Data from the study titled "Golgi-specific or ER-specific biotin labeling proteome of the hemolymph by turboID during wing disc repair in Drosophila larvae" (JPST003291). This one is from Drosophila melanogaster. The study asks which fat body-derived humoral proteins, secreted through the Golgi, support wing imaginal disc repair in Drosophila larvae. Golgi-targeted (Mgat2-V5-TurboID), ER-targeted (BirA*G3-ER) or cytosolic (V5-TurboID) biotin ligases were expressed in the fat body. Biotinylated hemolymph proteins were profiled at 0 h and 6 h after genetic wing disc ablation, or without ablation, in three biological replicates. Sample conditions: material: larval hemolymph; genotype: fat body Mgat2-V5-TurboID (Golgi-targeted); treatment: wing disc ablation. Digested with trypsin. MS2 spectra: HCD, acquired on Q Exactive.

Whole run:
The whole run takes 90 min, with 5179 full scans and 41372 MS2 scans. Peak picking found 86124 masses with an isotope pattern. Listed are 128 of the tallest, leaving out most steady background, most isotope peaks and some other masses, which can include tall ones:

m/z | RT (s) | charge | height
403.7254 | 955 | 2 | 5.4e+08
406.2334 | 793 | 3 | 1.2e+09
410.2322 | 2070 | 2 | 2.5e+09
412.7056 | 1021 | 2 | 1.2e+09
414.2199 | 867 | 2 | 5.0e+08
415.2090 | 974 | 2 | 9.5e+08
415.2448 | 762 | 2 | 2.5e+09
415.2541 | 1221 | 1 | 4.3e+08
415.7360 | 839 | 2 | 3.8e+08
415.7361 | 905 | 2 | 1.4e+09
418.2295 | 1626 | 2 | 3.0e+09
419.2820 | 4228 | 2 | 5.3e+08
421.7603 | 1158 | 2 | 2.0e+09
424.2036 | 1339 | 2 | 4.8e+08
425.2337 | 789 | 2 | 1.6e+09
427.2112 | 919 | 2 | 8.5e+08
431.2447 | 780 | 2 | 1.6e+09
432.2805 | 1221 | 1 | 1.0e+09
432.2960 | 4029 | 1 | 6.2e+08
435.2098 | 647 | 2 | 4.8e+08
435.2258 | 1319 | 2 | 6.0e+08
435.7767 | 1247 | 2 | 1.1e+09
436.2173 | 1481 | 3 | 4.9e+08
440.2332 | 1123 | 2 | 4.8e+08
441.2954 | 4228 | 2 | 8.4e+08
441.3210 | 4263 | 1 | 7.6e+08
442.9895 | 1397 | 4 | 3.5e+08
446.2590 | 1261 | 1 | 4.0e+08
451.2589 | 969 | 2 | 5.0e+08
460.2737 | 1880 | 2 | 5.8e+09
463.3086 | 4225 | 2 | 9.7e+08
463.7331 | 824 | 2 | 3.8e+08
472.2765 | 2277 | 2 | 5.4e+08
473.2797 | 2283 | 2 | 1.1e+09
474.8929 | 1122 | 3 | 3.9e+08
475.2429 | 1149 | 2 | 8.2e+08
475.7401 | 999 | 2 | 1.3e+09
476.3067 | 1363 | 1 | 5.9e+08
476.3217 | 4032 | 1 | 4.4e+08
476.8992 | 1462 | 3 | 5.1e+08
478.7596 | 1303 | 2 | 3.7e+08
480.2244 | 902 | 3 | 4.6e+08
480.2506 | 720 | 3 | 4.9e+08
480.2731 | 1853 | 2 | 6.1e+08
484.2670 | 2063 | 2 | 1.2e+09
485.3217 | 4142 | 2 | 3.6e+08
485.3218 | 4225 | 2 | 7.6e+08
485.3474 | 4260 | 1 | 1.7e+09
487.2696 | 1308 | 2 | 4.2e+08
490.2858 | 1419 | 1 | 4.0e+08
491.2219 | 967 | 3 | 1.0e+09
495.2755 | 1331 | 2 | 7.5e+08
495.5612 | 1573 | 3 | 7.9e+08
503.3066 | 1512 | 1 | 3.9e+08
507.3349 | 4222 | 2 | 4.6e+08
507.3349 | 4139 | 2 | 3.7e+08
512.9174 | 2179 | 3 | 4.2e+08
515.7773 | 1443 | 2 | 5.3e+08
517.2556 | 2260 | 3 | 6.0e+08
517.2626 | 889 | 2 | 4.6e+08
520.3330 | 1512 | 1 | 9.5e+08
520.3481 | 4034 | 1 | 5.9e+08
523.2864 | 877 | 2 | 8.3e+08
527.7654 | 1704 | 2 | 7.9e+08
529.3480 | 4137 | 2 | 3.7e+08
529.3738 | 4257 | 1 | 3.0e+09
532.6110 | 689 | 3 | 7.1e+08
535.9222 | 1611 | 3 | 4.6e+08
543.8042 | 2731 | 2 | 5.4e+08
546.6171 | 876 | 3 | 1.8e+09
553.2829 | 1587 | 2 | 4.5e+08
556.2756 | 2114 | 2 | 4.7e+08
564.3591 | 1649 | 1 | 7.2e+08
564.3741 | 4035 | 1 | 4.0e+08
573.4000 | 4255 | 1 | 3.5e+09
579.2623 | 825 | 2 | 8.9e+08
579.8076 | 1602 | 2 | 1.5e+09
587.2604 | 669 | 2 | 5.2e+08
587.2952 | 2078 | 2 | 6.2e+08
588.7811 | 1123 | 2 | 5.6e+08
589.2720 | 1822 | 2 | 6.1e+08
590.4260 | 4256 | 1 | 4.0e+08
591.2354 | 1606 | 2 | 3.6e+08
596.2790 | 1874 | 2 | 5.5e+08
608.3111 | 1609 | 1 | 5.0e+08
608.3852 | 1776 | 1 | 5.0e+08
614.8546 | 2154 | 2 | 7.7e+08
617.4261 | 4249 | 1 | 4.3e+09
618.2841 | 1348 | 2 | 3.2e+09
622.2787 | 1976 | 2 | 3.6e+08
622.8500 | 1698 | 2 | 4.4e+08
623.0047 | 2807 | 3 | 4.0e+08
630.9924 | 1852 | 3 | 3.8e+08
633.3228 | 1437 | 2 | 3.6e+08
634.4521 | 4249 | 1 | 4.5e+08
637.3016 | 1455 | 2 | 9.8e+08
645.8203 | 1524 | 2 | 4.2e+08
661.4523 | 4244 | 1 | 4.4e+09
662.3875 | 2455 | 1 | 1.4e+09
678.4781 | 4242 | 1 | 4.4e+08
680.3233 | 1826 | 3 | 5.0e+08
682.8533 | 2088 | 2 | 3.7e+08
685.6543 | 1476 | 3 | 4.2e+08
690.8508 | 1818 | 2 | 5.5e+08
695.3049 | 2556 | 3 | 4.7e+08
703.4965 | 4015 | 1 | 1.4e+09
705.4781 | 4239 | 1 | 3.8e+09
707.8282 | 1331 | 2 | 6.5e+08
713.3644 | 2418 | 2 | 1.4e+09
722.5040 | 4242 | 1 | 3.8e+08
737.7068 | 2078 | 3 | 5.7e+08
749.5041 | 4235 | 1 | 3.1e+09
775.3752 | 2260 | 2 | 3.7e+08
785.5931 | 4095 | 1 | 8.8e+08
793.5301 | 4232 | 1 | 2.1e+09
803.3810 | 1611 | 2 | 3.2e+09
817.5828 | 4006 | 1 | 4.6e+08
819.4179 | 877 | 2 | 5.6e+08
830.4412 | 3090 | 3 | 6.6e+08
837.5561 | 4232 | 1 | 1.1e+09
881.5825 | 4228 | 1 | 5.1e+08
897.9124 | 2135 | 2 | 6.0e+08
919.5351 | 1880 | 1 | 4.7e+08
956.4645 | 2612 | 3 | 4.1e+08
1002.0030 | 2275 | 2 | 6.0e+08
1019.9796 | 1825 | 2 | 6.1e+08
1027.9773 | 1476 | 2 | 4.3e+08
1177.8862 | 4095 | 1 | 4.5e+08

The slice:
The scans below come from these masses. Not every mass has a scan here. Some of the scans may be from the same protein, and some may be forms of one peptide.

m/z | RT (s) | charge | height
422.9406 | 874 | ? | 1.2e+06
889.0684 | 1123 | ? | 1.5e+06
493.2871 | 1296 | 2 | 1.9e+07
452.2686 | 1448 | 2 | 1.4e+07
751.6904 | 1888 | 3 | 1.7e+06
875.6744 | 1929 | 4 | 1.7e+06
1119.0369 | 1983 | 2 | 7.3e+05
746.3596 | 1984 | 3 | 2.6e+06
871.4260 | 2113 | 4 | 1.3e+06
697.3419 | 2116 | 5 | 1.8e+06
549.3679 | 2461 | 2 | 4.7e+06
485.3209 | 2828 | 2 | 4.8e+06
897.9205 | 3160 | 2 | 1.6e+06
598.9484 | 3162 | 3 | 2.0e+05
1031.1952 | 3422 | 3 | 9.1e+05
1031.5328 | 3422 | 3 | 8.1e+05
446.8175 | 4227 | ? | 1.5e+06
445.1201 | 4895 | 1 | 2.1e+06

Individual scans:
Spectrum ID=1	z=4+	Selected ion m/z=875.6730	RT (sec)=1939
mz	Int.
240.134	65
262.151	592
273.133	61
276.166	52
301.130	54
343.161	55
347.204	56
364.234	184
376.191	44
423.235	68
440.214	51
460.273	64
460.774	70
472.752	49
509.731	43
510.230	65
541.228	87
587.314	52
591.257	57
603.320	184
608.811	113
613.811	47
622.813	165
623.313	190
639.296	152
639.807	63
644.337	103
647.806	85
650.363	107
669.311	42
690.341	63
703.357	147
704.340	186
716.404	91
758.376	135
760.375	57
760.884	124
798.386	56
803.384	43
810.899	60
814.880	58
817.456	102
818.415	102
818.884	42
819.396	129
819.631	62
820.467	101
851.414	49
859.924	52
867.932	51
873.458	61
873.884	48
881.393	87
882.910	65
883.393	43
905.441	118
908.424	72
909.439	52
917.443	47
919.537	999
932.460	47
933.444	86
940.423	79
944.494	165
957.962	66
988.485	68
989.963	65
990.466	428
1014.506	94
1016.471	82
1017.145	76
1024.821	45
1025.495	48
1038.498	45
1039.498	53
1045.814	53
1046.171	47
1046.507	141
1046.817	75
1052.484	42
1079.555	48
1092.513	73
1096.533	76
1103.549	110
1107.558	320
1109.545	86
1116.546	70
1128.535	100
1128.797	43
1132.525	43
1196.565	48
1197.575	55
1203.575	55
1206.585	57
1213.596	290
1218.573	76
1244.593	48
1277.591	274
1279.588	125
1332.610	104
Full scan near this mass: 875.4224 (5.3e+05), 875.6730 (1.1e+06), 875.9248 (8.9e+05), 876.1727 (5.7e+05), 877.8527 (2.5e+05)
Peak labels:
| m/z | ion |
|---|---|
| 262.151 | y2 |
| 990.466 | y17^2+ 13C |
| 1107.558 | b10 |
| 1213.596 | y11-CH4SO |
| 1277.591 | y11 |
| 623.313 | b11^2+ 13C |
| 704.340 | b12^2+ |
| 364.234 | b3 |
| 622.813 | b11^2+ |
| 944.494 | b9 |
| 639.296 | y11^2+ |
| 703.357 | b6 |
| 1046.507 | y18^2+ |
| 758.376 | y7 |
| 760.884 | b13^2+ |
| 905.441 | y8 |
| 644.337 | y6 |
| 1014.506 | y18-CH4SO^2+ |
| 940.423 | y16^2+ |
| 908.424 | y16-CH4SO^2+ |
| 1116.546 | y10-CH4SO |
| 988.485 | y9-CH4SO |
| 957.962 | y17-CH4SO^2+ |
| 882.910 | y15^2+ |
| 989.963 | y17^2+ |
| 873.458 | b8 |
| 760.375 | b7 |
| 1045.814 | y27^3+ |
| 587.314 | y5 |
| 867.932 | b15^2+ |
| 472.752 | b9^2+ |
| 1196.565 | y20^2+ |
| 932.460 | b16^2+ |
| 613.811 | b11-H2O^2+ |
| 1038.498 | b18-H2O^2+ |
| 1052.484 | y9 |
| 818.884 | y28^4+ |
Peptide matches: {"ILHSHDGIAYHYLVDETEKPQM[Oxidation]FNGPLDSR with an M+1 precursor": "99%"}

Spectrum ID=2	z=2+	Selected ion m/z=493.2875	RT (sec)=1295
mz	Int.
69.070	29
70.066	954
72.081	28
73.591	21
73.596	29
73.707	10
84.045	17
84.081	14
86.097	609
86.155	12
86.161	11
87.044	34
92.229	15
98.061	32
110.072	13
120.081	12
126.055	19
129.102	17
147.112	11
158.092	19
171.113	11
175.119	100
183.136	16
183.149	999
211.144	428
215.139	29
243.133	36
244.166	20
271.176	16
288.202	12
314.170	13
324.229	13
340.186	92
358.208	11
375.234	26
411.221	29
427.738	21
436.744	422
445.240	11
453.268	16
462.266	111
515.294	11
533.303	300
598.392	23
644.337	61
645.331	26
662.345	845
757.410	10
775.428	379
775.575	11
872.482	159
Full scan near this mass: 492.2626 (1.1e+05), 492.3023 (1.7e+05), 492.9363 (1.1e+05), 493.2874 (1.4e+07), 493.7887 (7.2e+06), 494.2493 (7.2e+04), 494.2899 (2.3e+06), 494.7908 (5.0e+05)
Peak labels:
| m/z | ion |
|---|---|
| 183.149 | a2 |
| 70.066 | imm P |
| 662.345 | y6 |
| 86.097 | imm L/I |
| 211.144 | b2 |
| 436.744 | y8^2+ |
| 775.428 | y7 |
| 533.303 | y5 |
| 872.482 | y8 |
| 462.266 | y4 |
| 175.119 | y1 |
| 340.186 | int PIE |
| 644.337 | y6-H2O |
| 243.133 | int IE |
| 411.221 | int PIEA |
| 215.139 | int IE-CO |
| 375.234 | y3 |
| 427.738 | y8-H2O^2+ |
| 158.092 | y1-NH3 |
| 84.045 | imm E-H2O |
| 271.176 | y2-NH3 |
| 453.268 | b4 |
| 324.229 | b3 |
| 314.170 | int IEA |
| 288.202 | y2 |
| 358.208 | y3-NH3 |
| 445.240 | y4-NH3 |
| 515.294 | y5-H2O |
Peptide matches: {"IPIEASSLR": "99%"}

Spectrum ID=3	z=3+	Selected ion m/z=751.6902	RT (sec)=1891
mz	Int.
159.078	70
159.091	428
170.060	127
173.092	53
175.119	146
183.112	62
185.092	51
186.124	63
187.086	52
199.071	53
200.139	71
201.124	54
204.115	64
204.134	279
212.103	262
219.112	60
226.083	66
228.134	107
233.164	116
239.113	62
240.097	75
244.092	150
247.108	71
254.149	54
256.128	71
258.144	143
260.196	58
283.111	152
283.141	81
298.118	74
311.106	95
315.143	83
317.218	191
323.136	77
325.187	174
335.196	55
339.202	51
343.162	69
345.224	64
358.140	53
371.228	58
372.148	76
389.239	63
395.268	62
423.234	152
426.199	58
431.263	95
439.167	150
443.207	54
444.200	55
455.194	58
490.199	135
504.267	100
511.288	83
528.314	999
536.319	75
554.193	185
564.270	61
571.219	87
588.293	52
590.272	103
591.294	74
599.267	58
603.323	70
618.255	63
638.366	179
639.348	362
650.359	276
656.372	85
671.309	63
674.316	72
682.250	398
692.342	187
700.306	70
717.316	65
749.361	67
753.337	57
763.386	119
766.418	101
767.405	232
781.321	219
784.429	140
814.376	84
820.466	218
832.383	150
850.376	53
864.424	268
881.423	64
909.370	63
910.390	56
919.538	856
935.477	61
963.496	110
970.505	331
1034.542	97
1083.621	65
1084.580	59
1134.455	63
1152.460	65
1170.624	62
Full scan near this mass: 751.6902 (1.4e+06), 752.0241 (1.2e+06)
Peak labels:
| m/z | ion |
|---|---|
| 528.314 | y5 |
| 159.091 | imm W |
| 682.250 | b5 |
| 639.348 | y6-NH3 |
| 970.505 | y8 |
| 204.134 | y2 |
| 767.405 | y7-NH3 |
| 781.321 | b6 |
| 317.218 | y3 |
| 554.193 | b4 |
| 325.187 | int PNL |
| 283.111 | a2 |
| 439.167 | b3 |
| 784.429 | y7 |
| 431.263 | y4 |
| 311.106 | b2 |
| 656.372 | y6 |
| 511.288 | y5-NH3 |
| 372.148 | int QDQ |
| 247.108 | b2-CH4SO |
| 343.162 | int DQV |
| 717.316 | b6-CH4SO |
| 1152.460 | b10-H2O |
| 618.255 | b5-CH4SO |
| 186.124 | y2-H2O |
| 909.370 | b7 |
| 1170.624 | y10 |
| 443.207 | int WQQ |
Peptide matches: {"M[Oxidation]YQDQVQSSSLWQQPNLGK": "99%"}

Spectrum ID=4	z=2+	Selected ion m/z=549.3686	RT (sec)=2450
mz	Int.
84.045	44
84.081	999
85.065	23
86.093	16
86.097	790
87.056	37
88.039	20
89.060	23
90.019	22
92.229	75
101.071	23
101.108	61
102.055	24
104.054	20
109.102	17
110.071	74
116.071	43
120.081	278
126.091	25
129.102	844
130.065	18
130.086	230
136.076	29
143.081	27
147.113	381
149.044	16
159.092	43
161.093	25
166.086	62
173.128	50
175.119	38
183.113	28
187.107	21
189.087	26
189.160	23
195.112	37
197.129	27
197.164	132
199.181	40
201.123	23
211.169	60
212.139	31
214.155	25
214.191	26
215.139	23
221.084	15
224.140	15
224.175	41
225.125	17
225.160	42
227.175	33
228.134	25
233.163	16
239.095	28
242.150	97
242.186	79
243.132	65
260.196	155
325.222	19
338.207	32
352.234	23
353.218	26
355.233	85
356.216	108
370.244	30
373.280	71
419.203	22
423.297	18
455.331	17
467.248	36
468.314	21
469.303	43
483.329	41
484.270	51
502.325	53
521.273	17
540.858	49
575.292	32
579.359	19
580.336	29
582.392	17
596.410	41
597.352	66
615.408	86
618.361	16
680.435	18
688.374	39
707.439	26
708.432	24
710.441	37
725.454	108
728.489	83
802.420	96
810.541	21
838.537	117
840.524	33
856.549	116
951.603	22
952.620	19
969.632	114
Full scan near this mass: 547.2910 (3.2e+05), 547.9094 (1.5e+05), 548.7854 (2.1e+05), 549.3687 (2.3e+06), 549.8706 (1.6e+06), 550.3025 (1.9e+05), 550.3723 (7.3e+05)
Peak labels:
| m/z | ion |
|---|---|
| 84.081 | imm K-NH3 |
| 129.102 | y1-H2O |
| 86.097 | imm L/I |
| 147.113 | y1 |
| 130.086 | y1-NH3 |
| 260.196 | y2 |
| 838.537 | b7 |
| 856.549 | y7 |
| 969.632 | y8 |
| 356.216 | int LLE |
| 725.454 | b6 |
| 615.408 | y5 |
| 355.233 | int LQL |
| 728.489 | y6 |
| 242.186 | b2 |
| 373.280 | y3 |
| 101.108 | a1 |
| 502.325 | y4 |
| 540.858 | precursor-NH3^2+ |
| 84.045 | imm E-H2O |
| 469.303 | int LLEL |
| 225.160 | b2-NH3 |
| 483.329 | b4 |
| 596.410 | b5 |
| 224.175 | b2-H2O |
| 338.207 | int LLE-H2O |
| 370.244 | b3 |
| 353.218 | b3-NH3 |
| 707.439 | b6-H2O |
| 214.191 | a2 |
| 102.055 | imm E |
| 708.432 | b6-NH3 |
| 352.234 | b3-H2O |
| 101.071 | imm Q |
| 810.541 | a7 |
| 468.314 | int LQLL |
| 455.331 | a4 |
| 233.163 | b4-H2O^2+ |
Peptide matches: {"KLQLLELLK": "99%"}

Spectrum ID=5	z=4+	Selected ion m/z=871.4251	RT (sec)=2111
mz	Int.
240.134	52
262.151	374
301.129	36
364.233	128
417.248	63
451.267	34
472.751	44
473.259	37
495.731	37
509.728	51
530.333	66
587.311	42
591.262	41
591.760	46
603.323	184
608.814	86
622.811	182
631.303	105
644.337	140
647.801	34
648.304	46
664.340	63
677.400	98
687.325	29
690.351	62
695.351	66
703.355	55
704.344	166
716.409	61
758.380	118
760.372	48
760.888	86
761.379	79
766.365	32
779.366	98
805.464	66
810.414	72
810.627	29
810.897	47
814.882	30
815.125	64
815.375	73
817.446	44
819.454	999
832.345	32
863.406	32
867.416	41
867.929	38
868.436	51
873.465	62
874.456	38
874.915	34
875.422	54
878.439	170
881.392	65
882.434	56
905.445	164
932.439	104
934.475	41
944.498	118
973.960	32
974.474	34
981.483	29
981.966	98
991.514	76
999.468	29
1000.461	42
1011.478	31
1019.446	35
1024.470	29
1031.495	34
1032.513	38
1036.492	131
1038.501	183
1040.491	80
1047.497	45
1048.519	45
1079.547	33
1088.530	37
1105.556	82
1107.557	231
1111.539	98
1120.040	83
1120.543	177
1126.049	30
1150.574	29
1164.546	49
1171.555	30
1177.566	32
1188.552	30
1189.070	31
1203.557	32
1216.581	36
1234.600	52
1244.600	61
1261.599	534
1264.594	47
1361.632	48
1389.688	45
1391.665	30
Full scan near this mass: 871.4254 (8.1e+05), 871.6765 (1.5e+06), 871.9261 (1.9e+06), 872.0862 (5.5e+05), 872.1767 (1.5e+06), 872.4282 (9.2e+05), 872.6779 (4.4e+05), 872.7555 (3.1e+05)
Peak labels:
| m/z | ion |
|---|---|
| 1261.599 | y11 |
| 262.151 | y2 |
| 1107.557 | b10 |
| 1038.501 | y18^2+ |
| 622.811 | b11^2+ |
| 1120.543 | y19^2+ 13C |
| 704.344 | b12^2+ |
| 905.445 | y8 |
| 644.337 | y6 |
| 1036.492 | y9 |
| 364.233 | b3 |
| 944.498 | b9 |
| 758.380 | y7 |
| 631.303 | y11^2+ |
| 981.966 | y17^2+ |
| 1111.539 | b19^2+ |
| 760.888 | b13^2+ |
| 1120.040 | y19^2+ |
| 1040.491 | y27^3+ |
| 815.375 | y28^4+ 13C2 |
| 810.414 | b14^2+ |
| 695.351 | y12^2+ |
| 815.125 | y28^4+ 13C |
| 873.465 | b8 |
| 1244.600 | b11 |
| 703.355 | b6 |
| 875.422 | y15^2+ 13C |
| 868.436 | b15^2+ 13C |
| 1164.546 | y10 |
| 760.372 | b7 |
| 1047.497 | b18^2+ |
| 1389.688 | y12 |
| 472.751 | b9^2+ |
| 587.311 | y5 |
| 867.929 | b15^2+ |
| 301.129 | int YH |
| 1019.446 | y9-NH3 |
| 874.915 | y15^2+ |
| 451.267 | b4 |
| 973.960 | b17-H2O^2+ |
| 1011.478 | y26^3+ |
| 814.882 | y28^4+ |
| 1188.552 | y20^2+ |
Peptide matches: {"ILHSHDGIAYHYLVDETEKPQMFNGPLDSR": "99%"}

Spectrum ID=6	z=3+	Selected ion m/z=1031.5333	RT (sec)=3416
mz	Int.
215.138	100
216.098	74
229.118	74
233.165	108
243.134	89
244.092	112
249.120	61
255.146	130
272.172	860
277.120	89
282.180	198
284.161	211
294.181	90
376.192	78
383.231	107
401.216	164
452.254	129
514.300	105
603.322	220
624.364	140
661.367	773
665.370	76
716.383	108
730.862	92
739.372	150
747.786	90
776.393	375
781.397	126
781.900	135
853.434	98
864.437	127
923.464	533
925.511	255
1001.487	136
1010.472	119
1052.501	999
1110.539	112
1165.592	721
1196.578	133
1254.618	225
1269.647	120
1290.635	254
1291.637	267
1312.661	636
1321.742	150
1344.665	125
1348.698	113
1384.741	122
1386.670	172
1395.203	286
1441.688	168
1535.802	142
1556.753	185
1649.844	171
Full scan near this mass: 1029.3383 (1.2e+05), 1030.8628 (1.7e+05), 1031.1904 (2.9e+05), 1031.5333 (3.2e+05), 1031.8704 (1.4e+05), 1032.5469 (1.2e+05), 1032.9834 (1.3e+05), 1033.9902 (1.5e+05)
Peak labels:
| m/z | ion |
|---|---|
| 1052.501 | y8 |
| 272.172 | y2 |
| 661.367 | y5 |
| 1165.592 | y9 |
| 1312.661 | y10 |
| 923.464 | y7 |
| 776.393 | y6 |
| 1395.203 | y23^2+ |
| 925.511 | b8 |
| 1254.618 | y20^2+ |
| 284.161 | b3-H2O |
| 282.180 | int PLA |
| 1386.670 | y23-NH3^2+ |
| 1441.688 | y11 |
| 401.216 | y3 |
| 624.364 | int PLAWR |
| 255.146 | y2-NH3 |
| 244.092 | int NE |
| 383.231 | int TPLA |
| 514.300 | y4 |
| 215.138 | int IE-CO |
| 277.120 | int EF |
| 243.134 | int IE |
| 216.098 | int SQ |
Peptide matches: {"LSTPLAWRPLANSQNEFIEFDFLEPR with an M+2 precursor": "98%"}

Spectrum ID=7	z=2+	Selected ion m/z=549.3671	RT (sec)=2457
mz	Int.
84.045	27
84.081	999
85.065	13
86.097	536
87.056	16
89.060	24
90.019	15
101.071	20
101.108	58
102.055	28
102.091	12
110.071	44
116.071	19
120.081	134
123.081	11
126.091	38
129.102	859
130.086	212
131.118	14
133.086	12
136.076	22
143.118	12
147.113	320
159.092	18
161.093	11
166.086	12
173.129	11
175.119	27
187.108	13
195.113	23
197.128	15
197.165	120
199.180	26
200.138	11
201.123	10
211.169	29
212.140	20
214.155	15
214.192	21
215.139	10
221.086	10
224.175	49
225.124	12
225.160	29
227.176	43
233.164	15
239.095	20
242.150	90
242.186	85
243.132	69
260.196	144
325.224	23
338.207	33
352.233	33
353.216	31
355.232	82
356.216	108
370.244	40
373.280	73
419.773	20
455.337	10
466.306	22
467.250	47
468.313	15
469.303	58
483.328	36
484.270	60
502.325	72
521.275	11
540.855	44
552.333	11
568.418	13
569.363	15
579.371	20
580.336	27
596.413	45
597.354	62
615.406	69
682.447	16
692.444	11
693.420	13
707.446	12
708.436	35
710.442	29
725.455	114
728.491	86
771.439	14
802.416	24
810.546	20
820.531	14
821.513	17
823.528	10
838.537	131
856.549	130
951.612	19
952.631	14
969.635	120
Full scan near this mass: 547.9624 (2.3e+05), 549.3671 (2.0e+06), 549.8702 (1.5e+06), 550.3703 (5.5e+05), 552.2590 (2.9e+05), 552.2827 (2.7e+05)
The same precursor as scan 4 and at about the same time. The peaks in common include scan 4's y1, y2, y3, y4, y5, y6, y7 and y8.
Peak labels:
| m/z | ion |
|---|---|
| 84.081 | imm K-NH3 |
| 129.102 | y1-H2O |
| 86.097 | imm L/I |
| 147.113 | y1 |
| 130.086 | y1-NH3 |
| 260.196 | y2 |
| 838.537 | b7 |
| 856.549 | y7 |
| 969.635 | y8 |
| 725.455 | b6 |
| 356.216 | int LLE |
| 242.150 | int LQ |
| 728.491 | y6 |
| 242.186 | b2 |
| 355.232 | int LQL |
| 373.280 | y3 |
| 502.325 | y4 |
| 243.132 | int LE |
| 615.406 | y5 |
| 469.303 | int LLEL |
| 101.108 | a1 |
| 224.175 | b2-H2O |
| 596.413 | b5 |
| 540.855 | precursor-NH3^2+ |
| 227.176 | int LL |
| 370.244 | b3 |
| 483.328 | b4 |
| 352.233 | b3-H2O |
| 338.207 | int LLE-H2O |
| 353.216 | b3-NH3 |
| 225.160 | b2-NH3 |
| 102.055 | imm E |
| 84.045 | imm E-H2O |
| 199.180 | int LL-CO |
| 466.306 | b4-NH3 |
| 214.192 | a2 |
| 810.546 | a7 |
| 101.071 | imm Q |
| 419.773 | b7^2+ |
| 821.513 | b7-NH3 |
| 233.164 | b4-H2O^2+ |
| 214.155 | int LQ-CO |
| 820.531 | b7-H2O |
| 568.418 | a5 |
| 707.446 | b6-H2O |
| 225.124 | int LE-H2O |
| 215.139 | int LE-CO |
Peptide matches: {"KLQLLELLK": "99%"}

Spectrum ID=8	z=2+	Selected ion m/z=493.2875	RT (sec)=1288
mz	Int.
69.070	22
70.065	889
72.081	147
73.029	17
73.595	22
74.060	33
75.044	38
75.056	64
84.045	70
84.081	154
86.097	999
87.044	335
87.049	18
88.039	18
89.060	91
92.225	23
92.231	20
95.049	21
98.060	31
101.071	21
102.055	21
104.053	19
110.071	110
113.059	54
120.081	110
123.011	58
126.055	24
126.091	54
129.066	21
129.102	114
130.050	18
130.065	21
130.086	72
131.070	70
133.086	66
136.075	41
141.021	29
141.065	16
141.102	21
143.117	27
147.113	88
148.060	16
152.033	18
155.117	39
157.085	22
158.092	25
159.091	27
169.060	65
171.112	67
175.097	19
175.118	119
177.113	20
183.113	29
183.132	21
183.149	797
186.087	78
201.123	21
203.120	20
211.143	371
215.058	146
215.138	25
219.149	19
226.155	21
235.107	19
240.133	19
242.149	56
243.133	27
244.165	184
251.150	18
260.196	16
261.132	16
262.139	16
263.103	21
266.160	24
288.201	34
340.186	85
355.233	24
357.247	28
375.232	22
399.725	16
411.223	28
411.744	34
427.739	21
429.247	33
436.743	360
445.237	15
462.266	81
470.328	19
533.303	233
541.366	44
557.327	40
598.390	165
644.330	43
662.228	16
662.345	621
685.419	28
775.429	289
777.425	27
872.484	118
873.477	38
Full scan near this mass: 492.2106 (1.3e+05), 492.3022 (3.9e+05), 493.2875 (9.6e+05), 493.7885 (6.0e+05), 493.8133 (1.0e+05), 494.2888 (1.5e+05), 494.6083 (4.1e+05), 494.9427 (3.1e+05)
Same precursor as scan 2 and at about the same time. The peaks in common include scan 2's y2, y3, y4, y5, y6, y7, y8 and y8^2+.
Peak labels:
| m/z | ion |
|---|---|
| 86.097 | imm L/I |
| 70.065 | imm P |
| 183.149 | a2 |
| 662.345 | y6 |
| 211.143 | b2 |
| 436.743 | y8^2+ |
| 775.429 | y7 |
| 533.303 | y5 |
| 175.118 | y1 |
| 872.484 | y8 |
| 340.186 | int PIE |
| 462.266 | y4 |
| 84.045 | imm E-H2O |
| 644.330 | y6-H2O |
| 288.201 | y2 |
| 183.113 | int SL-H2O |
| 411.223 | int PIEA |
| 243.133 | int IE |
| 215.138 | int IE-CO |
| 158.092 | y1-NH3 |
| 375.232 | y3 |
| 427.739 | y8-H2O^2+ |
| 201.123 | int SL |
| 102.055 | imm E |
| 445.237 | y4-NH3 |
Peptide matches: {"IPIEASSLR": "99%"}

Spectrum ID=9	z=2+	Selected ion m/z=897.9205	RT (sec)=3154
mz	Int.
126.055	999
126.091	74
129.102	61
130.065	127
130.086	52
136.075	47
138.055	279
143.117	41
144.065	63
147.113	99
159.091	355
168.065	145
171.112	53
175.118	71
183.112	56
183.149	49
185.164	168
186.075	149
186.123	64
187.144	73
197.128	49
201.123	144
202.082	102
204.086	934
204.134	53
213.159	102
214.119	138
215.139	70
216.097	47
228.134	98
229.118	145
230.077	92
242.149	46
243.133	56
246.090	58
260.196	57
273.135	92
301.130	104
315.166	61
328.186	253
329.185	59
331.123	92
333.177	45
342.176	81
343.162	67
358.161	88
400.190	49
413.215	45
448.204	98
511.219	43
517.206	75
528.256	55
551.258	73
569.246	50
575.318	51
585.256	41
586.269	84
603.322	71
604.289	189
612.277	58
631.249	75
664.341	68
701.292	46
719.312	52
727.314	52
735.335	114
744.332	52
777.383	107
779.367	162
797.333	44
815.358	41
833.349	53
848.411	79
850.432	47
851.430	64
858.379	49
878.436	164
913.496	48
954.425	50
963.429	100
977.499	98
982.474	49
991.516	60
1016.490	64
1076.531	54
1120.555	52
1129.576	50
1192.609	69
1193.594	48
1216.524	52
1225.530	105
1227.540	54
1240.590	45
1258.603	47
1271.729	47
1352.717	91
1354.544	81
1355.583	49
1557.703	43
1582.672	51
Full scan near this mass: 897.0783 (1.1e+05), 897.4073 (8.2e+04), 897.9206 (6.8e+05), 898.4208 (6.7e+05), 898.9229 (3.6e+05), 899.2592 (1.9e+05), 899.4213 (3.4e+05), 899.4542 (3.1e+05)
Peak labels:
| m/z | ion |
|---|---|
| 328.186 | b3 |
| 604.289 | y6 |
| 185.164 | a2 |
| 735.335 | y7 |
| 1225.530 | y11 |
| 213.159 | b2 |
| 147.113 | y1 |
| 448.204 | y4 |
| 848.411 | y8 |
| 186.123 | y2-H2O |
| 315.166 | y3-H2O |
| 129.102 | y1-H2O |
| 1076.531 | y10 |
| 204.134 | y2 |
| 130.086 | y1-NH3 |
| 719.312 | b6 |
| 1582.672 | y14 |
| 701.292 | b6-H2O |
| 333.177 | y3 |
Peptide matches: {"LVDLEC[+45.9877]IDLMGVDEGK": "90%"}

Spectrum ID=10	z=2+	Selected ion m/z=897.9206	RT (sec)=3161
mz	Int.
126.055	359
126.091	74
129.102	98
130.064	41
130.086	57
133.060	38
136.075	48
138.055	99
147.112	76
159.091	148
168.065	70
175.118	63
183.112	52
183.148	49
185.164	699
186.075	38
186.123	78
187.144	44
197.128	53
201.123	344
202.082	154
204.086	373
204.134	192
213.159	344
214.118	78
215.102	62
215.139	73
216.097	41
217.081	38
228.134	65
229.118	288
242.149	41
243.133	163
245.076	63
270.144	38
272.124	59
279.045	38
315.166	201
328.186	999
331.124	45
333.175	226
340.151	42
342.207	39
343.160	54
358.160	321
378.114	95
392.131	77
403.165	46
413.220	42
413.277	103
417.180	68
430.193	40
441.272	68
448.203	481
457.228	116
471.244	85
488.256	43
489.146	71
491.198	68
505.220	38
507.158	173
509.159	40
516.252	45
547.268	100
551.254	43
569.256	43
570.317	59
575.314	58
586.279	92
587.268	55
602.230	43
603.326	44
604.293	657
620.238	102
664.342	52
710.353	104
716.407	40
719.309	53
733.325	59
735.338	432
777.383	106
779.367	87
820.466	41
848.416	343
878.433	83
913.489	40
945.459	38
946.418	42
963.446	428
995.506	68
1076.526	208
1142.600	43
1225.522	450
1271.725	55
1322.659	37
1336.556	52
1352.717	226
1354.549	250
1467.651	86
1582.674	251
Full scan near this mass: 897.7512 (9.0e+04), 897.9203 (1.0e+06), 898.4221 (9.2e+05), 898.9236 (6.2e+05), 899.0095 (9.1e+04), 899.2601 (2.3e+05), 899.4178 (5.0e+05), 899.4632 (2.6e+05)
Same precursor as scan 9 and at about the same time. The peaks in common include that scan's y3, y4, y6, y7, y8, y10, y11 and y14.
Peak labels:
| m/z | ion |
|---|---|
| 328.186 | b3 |
| 185.164 | a2 |
| 604.293 | y6 |
| 448.203 | y4 |
| 1225.522 | y11 |
| 735.338 | y7 |
| 963.446 | y9 |
| 201.123 | int DL-CO |
| 213.159 | b2 |
| 848.416 | y8 |
| 358.160 | int DLE |
| 229.118 | int DL |
| 1582.674 | y14 |
| 333.175 | y3 |
| 1076.526 | y10 |
| 315.166 | y3-H2O |
| 204.134 | y2 |
| 507.158 | int DLEC[+45.9877] |
| 243.133 | int LE |
| 457.228 | int VDLE |
| 413.277 | a4 |
| 547.268 | y5 |
| 129.102 | y1-H2O |
| 378.114 | int C[+45.9877]ID |
| 586.279 | y6-H2O |
| 1467.651 | y13 |
| 186.123 | y2-H2O |
| 392.131 | int LEC[+45.9877] |
| 147.112 | y1 |
| 215.139 | int LE-CO |
| 417.180 | int DLMG |
| 491.198 | int C[+45.9877]IDL |
| 441.272 | b4 |
| 245.076 | int DE |
| 215.102 | int VD |
| 570.317 | b5 |
| 272.124 | int GVD |
| 130.086 | y1-NH3 |
| 587.268 | y6-NH3 |
| 719.309 | b6 |
| 1336.556 | y12-H2O |
| 403.165 | int MGVD |
| 946.418 | y9-NH3 |
| 340.151 | int DLE-H2O |
| 430.193 | y4-H2O |
| 217.081 | int DE-CO |
| 279.045 | int EC[+45.9877] |
Peptide matches: {"LVDLEC[+45.9877]IDLMGVDEGK": "90%"}

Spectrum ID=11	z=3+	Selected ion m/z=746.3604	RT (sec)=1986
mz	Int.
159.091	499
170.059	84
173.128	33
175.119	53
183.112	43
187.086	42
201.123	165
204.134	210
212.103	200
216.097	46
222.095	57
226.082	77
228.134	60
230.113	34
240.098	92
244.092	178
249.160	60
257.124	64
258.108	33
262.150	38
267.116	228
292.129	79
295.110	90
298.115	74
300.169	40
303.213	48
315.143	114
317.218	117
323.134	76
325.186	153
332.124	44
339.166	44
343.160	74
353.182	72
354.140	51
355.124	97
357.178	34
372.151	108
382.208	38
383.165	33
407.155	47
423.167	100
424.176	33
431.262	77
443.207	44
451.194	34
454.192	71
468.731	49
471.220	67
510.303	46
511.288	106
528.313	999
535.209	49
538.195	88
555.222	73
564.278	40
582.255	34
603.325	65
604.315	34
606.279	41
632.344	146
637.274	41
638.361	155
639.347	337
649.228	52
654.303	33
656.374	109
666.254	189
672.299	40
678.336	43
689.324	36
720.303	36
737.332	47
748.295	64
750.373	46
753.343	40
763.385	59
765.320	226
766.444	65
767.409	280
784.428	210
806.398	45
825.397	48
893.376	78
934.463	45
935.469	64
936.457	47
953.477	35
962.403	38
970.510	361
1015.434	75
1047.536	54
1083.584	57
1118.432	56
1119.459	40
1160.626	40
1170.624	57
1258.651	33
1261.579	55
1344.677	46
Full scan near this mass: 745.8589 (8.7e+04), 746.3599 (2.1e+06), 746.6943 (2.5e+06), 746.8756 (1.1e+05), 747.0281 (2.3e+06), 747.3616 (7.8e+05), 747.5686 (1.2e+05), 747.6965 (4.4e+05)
Against scan 3, the neutral mass is about 15.99 Da lighter. Shared peaks include scan 3's y2, y3, y4, y5, y6, y7, y8 and y10. Moved by the same mass: scan 3's b2 to 295.110, b3 to 423.167, b4 to 538.195, b5 to 666.254, b6 to 765.320.
Peak labels:
| m/z | ion |
|---|---|
| 528.313 | y5 |
| 159.091 | imm W |
| 970.510 | y8 |
| 639.347 | y6-NH3 |
| 767.409 | y7-NH3 |
| 267.116 | a2 |
| 765.320 | b6 |
| 784.428 | y7 |
| 204.134 | y2 |
| 212.103 | int PN |
| 666.254 | b5 |
| 244.092 | int QD |
| 201.123 | int SL |
| 325.186 | int PNL |
| 317.218 | y3 |
| 315.143 | int WQ |
| 656.374 | y6 |
| 372.151 | int QDQ |
| 511.288 | y5-NH3 |
| 423.167 | b3 |
| 295.110 | b2 |
| 538.195 | b4 |
| 292.129 | int YQ |
| 893.376 | b7 |
| 431.262 | y4 |
| 343.160 | int DQV |
| 471.220 | int QDQV |
| 748.295 | b6-NH3 |
| 257.124 | int QQ |
| 228.134 | int QV |
| 1083.584 | y9 |
| 1170.624 | y10 |
| 649.228 | b5-NH3 |
| 535.209 | int YQDQ |
| 407.155 | int YQD |
| 737.332 | a6 |
| 1344.677 | y12 |
| 216.097 | int QS |
| 183.112 | int SL-H2O |
| 300.169 | int LW |
| 382.208 | int PNLG |
| 962.403 | b8-H2O |
| 953.477 | y8-NH3 |
| 173.128 | int SL-CO |
Peptide matches: {"MYQDQVQSSSLWQQPNLGK": "99%"}

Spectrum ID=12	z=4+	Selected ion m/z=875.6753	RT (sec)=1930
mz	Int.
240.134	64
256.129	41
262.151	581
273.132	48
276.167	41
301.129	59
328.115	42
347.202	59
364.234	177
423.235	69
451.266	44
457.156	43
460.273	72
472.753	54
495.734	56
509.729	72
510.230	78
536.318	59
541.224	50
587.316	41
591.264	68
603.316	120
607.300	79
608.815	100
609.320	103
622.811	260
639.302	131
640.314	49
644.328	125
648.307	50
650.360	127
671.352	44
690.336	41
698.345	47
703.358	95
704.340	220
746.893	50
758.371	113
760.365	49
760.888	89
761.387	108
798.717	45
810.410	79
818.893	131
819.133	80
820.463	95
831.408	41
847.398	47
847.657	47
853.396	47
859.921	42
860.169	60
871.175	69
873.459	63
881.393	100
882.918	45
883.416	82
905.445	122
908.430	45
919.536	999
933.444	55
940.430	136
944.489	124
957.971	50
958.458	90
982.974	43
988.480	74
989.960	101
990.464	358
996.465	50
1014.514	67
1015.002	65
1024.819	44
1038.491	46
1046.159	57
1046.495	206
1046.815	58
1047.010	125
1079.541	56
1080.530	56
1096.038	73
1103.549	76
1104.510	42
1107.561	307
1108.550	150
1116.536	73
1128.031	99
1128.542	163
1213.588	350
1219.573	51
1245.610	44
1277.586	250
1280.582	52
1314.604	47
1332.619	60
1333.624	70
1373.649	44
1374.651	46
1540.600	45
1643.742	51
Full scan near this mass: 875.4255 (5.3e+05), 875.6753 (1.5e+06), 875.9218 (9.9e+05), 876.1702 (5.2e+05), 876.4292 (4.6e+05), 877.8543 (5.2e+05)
Peak labels:
| m/z | ion |
|---|---|
| 262.151 | y2 |
| 990.464 | y17^2+ 13C |
| 1213.588 | y11-CH4SO |
| 1107.561 | b10 |
| 622.811 | b11^2+ |
| 1277.586 | y11 |
| 704.340 | b12^2+ |
| 1046.495 | y18^2+ |
| 364.234 | b3 |
| 1128.542 | y19^2+ 13C |
| 940.430 | y16^2+ |
| 639.302 | y11^2+ |
| 644.328 | y6 |
| 944.489 | b9 |
| 905.445 | y8 |
| 758.371 | y7 |
| 761.387 | b13^2+ 13C |
| 989.960 | y17^2+ |
| 1128.031 | y19^2+ |
| 703.358 | b6 |
| 760.888 | b13^2+ |
| 883.416 | y15^2+ 13C |
| 810.410 | b14^2+ |
| 607.300 | y11-CH4SO^2+ |
| 988.480 | y9-CH4SO |
| 1096.038 | y19-CH4SO^2+ |
| 1116.536 | y10-CH4SO |
| 871.175 | precursor-NH3^4+ |
| 873.459 | b8 |
| 472.753 | b9^2+ |
| 760.365 | b7 |
| 1038.491 | b18-H2O^2+ |
| 908.430 | y16-CH4SO^2+ |
| 882.918 | y15^2+ |
| 451.266 | b4 |
| 982.974 | b17^2+ |
| 587.316 | y5 |
Peptide matches: {"ILHSHDGIAYHYLVDETEKPQM[Oxidation]FNGPLDSR with an M+1 precursor": "99%"}

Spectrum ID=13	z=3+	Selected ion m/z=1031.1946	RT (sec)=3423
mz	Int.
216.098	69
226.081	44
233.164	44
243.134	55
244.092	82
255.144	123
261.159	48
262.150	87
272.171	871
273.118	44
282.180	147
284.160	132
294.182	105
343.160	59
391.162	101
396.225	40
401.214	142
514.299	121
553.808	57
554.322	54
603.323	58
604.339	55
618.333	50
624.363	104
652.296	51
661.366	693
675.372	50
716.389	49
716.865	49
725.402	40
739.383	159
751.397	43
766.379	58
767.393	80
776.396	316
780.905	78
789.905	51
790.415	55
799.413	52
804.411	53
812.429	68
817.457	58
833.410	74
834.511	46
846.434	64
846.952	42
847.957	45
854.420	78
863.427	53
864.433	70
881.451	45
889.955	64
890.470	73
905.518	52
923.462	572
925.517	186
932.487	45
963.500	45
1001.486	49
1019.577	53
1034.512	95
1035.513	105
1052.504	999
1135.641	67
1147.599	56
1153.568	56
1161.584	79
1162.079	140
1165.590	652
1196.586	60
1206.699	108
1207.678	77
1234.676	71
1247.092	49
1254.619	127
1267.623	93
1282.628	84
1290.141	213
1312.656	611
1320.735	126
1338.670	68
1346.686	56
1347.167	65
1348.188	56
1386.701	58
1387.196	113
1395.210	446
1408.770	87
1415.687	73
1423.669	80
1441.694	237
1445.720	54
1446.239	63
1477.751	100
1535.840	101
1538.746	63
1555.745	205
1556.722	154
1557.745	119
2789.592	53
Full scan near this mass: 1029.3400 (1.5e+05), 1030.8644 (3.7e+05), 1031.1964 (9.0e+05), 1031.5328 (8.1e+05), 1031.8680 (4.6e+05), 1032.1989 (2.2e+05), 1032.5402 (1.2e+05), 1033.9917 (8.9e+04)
Peak labels:
| m/z | ion |
|---|---|
| 1052.504 | y8 |
| 272.171 | y2 |
| 661.366 | y5 |
| 1165.590 | y9 |
| 1312.656 | y10 |
| 923.462 | y7 |
| 1395.210 | y23^2+ |
| 776.396 | y6 |
| 1441.694 | y11 |
| 1290.141 | y21^2+ |
| 1555.745 | y12 |
| 925.517 | b8 |
| 282.180 | int PLA |
| 401.214 | y3 |
| 1162.079 | y19^2+ 13C |
| 284.160 | b3-H2O |
| 1254.619 | y20^2+ |
| 1320.735 | b12 |
| 255.144 | y2-NH3 |
| 514.299 | y4 |
| 1387.196 | y23-NH3^2+ 13C |
| 1206.699 | b11 |
| 1035.513 | y8-H2O 13C |
| 624.363 | int PLAWR |
| 391.162 | int NEF |
| 1535.840 | b14 |
| 1034.512 | y8-H2O |
| 244.092 | int NE |
| 1423.669 | y11-H2O |
| 1161.584 | y19^2+ |
| 833.410 | y13-H2O^2+ |
| 216.098 | int SQ |
| 889.955 | b16^2+ |
| 1386.701 | y23-NH3^2+ |
| 1346.686 | y22^2+ |
| 1147.599 | y9-H2O |
| 243.134 | int IE |
| 1445.720 | y24^2+ |
| 261.159 | int FI |
| 881.451 | b16-NH3^2+ |
| 963.500 | b17^2+ |
| 233.164 | int FI-CO |
| 273.118 | int ANS |
| 226.081 | int NE-H2O |
| 396.225 | int PLAN |
Peptide matches: {"LSTPLAWRPLANSQNEFIEFDFLEPR with an M+1 precursor": "99%"}

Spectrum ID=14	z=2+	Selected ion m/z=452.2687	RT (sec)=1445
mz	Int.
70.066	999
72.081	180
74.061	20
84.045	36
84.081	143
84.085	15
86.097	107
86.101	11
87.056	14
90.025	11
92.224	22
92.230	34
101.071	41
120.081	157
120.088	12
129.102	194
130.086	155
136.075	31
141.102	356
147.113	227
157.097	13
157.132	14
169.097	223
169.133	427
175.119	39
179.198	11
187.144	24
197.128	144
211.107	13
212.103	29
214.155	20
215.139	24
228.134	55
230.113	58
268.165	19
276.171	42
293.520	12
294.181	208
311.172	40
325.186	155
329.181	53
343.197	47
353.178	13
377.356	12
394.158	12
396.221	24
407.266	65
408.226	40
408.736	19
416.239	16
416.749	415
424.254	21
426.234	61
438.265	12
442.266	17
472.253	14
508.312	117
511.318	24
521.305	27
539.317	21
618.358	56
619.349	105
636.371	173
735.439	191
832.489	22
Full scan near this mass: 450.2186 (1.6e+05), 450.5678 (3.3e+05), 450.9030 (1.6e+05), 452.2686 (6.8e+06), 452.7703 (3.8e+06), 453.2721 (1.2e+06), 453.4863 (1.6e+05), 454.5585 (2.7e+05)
Peak labels:
| m/z | ion |
|---|---|
| 70.066 | imm P |
| 169.133 | int PV-CO |
| 416.749 | y7^2+ |
| 141.102 | a2 |
| 147.113 | y1 |
| 169.097 | b2 |
| 294.181 | y2 |
| 129.102 | y1-H2O |
| 735.439 | y6 |
| 72.081 | imm V |
| 636.371 | y5 |
| 120.081 | imm F |
| 130.086 | y1-NH3 |
| 325.186 | int PVQ |
| 197.128 | int PV |
| 84.081 | imm K-NH3 |
| 508.312 | y4 |
| 86.097 | imm L/I |
| 619.349 | y5-NH3 |
| 407.266 | y3 |
| 426.234 | int PVQT |
| 230.113 | int QT |
| 618.358 | y5-H2O |
| 228.134 | int VQ |
| 329.181 | int VQT |
| 343.197 | int QTL |
| 276.171 | y2-H2O |
| 101.071 | imm Q |
| 311.172 | int VQT-H2O |
| 84.045 | imm Q-NH3 |
| 212.103 | int QT-H2O |
| 215.139 | int TL |
| 187.144 | int TL-CO |
| 396.221 | b4 |
| 832.489 | y7 |
| 539.317 | int PVQTL |
| 74.061 | imm T |
| 268.165 | b3 |
| 442.266 | int VQTL |
Peptide matches: {"APVQTLFK": "99%"}

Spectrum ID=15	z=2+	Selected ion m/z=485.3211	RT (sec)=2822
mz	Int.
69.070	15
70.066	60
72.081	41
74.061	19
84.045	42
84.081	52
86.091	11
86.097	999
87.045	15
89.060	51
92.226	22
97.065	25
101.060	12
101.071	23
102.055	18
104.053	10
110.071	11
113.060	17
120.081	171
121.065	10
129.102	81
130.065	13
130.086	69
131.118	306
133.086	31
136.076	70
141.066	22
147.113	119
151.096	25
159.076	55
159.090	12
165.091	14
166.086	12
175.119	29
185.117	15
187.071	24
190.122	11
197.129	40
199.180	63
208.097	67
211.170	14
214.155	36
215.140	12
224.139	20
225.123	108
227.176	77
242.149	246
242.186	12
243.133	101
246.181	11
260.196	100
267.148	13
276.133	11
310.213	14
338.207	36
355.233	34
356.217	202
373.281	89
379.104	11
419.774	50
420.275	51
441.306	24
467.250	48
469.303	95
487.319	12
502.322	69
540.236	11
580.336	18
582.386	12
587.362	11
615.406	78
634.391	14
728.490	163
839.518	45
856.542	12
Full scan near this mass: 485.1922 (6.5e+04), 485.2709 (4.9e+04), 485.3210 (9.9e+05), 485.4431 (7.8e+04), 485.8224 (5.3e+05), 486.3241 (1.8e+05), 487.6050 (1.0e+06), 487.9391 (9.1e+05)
Relative to scan 7, the neutral mass is about 128.09 Da lighter. Recurring here: that scan's y1, y2, y3, y4, y5, y6 and y7. Moved by the same mass: scan 7's b3 to 242.149 (b2 here), b4 to 355.233 (b3 here).
Peak labels:
| m/z | ion |
|---|---|
| 86.097 | imm L/I |
| 242.149 | b2 |
| 356.217 | int LLE |
| 728.490 | y6 |
| 147.113 | y1 |
| 225.123 | b2-NH3 |
| 243.133 | int LE |
| 260.196 | y2 |
| 469.303 | int LLEL |
| 373.281 | y3 |
| 129.102 | y1-H2O |
| 615.406 | y5 |
| 227.176 | int LL |
| 502.322 | y4 |
| 130.086 | y1-NH3 |
| 199.180 | int LL-CO |
| 84.081 | imm K-NH3 |
| 420.275 | y7-H2O^2+ 13C |
| 419.774 | y7-H2O^2+ |
| 839.518 | y7-NH3 |
| 84.045 | imm E-H2O |
| 338.207 | b3-NH3 |
| 214.155 | a2 |
| 355.233 | b3 |
| 101.071 | imm Q |
| 224.139 | b2-H2O |
| 580.336 | b5-NH3 |
| 102.055 | imm E |
| 215.140 | int LE-CO |
| 242.186 | y2-H2O |
| 856.542 | y7 |
Peptide matches: {"LQLLELLK": "99%"}

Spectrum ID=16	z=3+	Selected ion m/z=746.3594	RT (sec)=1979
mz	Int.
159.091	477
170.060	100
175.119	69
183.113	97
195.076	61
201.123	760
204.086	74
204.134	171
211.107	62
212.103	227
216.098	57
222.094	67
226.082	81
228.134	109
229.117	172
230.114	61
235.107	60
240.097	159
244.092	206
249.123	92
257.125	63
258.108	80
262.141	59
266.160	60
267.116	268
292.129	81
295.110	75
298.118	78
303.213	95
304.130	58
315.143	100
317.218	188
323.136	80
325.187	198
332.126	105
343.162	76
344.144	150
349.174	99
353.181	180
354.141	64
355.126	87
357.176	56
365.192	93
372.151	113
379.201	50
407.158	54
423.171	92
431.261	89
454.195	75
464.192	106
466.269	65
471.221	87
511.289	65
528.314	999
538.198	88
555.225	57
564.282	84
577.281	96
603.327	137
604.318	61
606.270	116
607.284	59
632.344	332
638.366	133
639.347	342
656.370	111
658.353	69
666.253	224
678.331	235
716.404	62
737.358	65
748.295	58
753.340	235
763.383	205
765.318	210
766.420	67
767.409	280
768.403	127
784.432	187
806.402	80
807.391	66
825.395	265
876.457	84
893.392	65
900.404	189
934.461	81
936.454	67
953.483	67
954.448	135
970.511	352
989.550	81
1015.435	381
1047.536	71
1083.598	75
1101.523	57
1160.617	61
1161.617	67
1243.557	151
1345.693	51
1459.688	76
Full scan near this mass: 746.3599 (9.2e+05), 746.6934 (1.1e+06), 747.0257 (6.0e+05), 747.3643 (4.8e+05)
Same precursor as scan 11 and at about the same time. Recurring here: that scan's y2, y3, y4, y5, y6, y7, y8 and y9.
Peak labels:
| m/z | ion |
|---|---|
| 528.314 | y5 |
| 159.091 | imm W |
| 970.511 | y8 |
| 639.347 | y6-NH3 |
| 767.409 | y7-NH3 |
| 267.116 | a2 |
| 666.253 | b5 |
| 765.318 | b6 |
| 325.187 | int PNL |
| 317.218 | y3 |
| 784.432 | y7 |
| 204.134 | y2 |
| 372.151 | int QDQ |
| 656.370 | y6 |
| 423.171 | b3 |
| 431.261 | y4 |
| 538.198 | b4 |
| 471.221 | int QDQV |
| 343.162 | int DQV |
| 295.110 | b2 |
| 1083.598 | y9 |
| 953.483 | y8-NH3 |
| 893.392 | b7 |
| 511.289 | y5-NH3 |
| 748.295 | b6-NH3 |
| 407.158 | int YQD |
Peptide matches: {"MYQDQVQSSSLWQQPNLGK": "99%"}

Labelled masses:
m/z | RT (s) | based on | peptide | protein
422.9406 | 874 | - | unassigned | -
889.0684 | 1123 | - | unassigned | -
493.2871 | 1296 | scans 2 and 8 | IPIEASSLR | Hml
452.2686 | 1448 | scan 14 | APVQTLFK | Hml
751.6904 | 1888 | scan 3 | M[Oxidation]YQDQVQSSSLWQQPNLGK | Hml
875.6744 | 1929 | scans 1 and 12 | ILHSHDGIAYHYLVDETEKPQM[Oxidation]FNGPLDSR with an M+1 precursor | Hml
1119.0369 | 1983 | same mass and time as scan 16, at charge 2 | MYQDQVQSSSLWQQPNLGK | Hml
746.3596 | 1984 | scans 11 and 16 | MYQDQVQSSSLWQQPNLGK | Hml
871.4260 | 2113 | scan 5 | ILHSHDGIAYHYLVDETEKPQMFNGPLDSR | Hml
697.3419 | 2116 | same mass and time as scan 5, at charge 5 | ILHSHDGIAYHYLVDETEKPQMFNGPLDSR | Hml
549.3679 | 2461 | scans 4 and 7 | KLQLLELLK | Hml
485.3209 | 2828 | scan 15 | LQLLELLK | Hml
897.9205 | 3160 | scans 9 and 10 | LVDLEC[+45.9877]IDLMGVDEGK | Hml
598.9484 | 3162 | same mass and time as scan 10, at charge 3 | LVDLEC[+45.9877]IDLMGVDEGK | Hml
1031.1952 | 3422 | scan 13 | LSTPLAWRPLANSQNEFIEFDFLEPR with an M+1 precursor | Hml
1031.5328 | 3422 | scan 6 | LSTPLAWRPLANSQNEFIEFDFLEPR with an M+2 precursor | Hml
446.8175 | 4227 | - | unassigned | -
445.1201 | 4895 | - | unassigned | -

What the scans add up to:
- Scans 1, 2, 3, 4, 5, 6, 7, 8, 9, 10, 11, 12, 13, 14, 15 and 16: 8 peptides of Hemolectin, isoform A (Hml, Q9VU94). These scans cover residues 2160-2206 and 2250-2319 of its 3843 residues.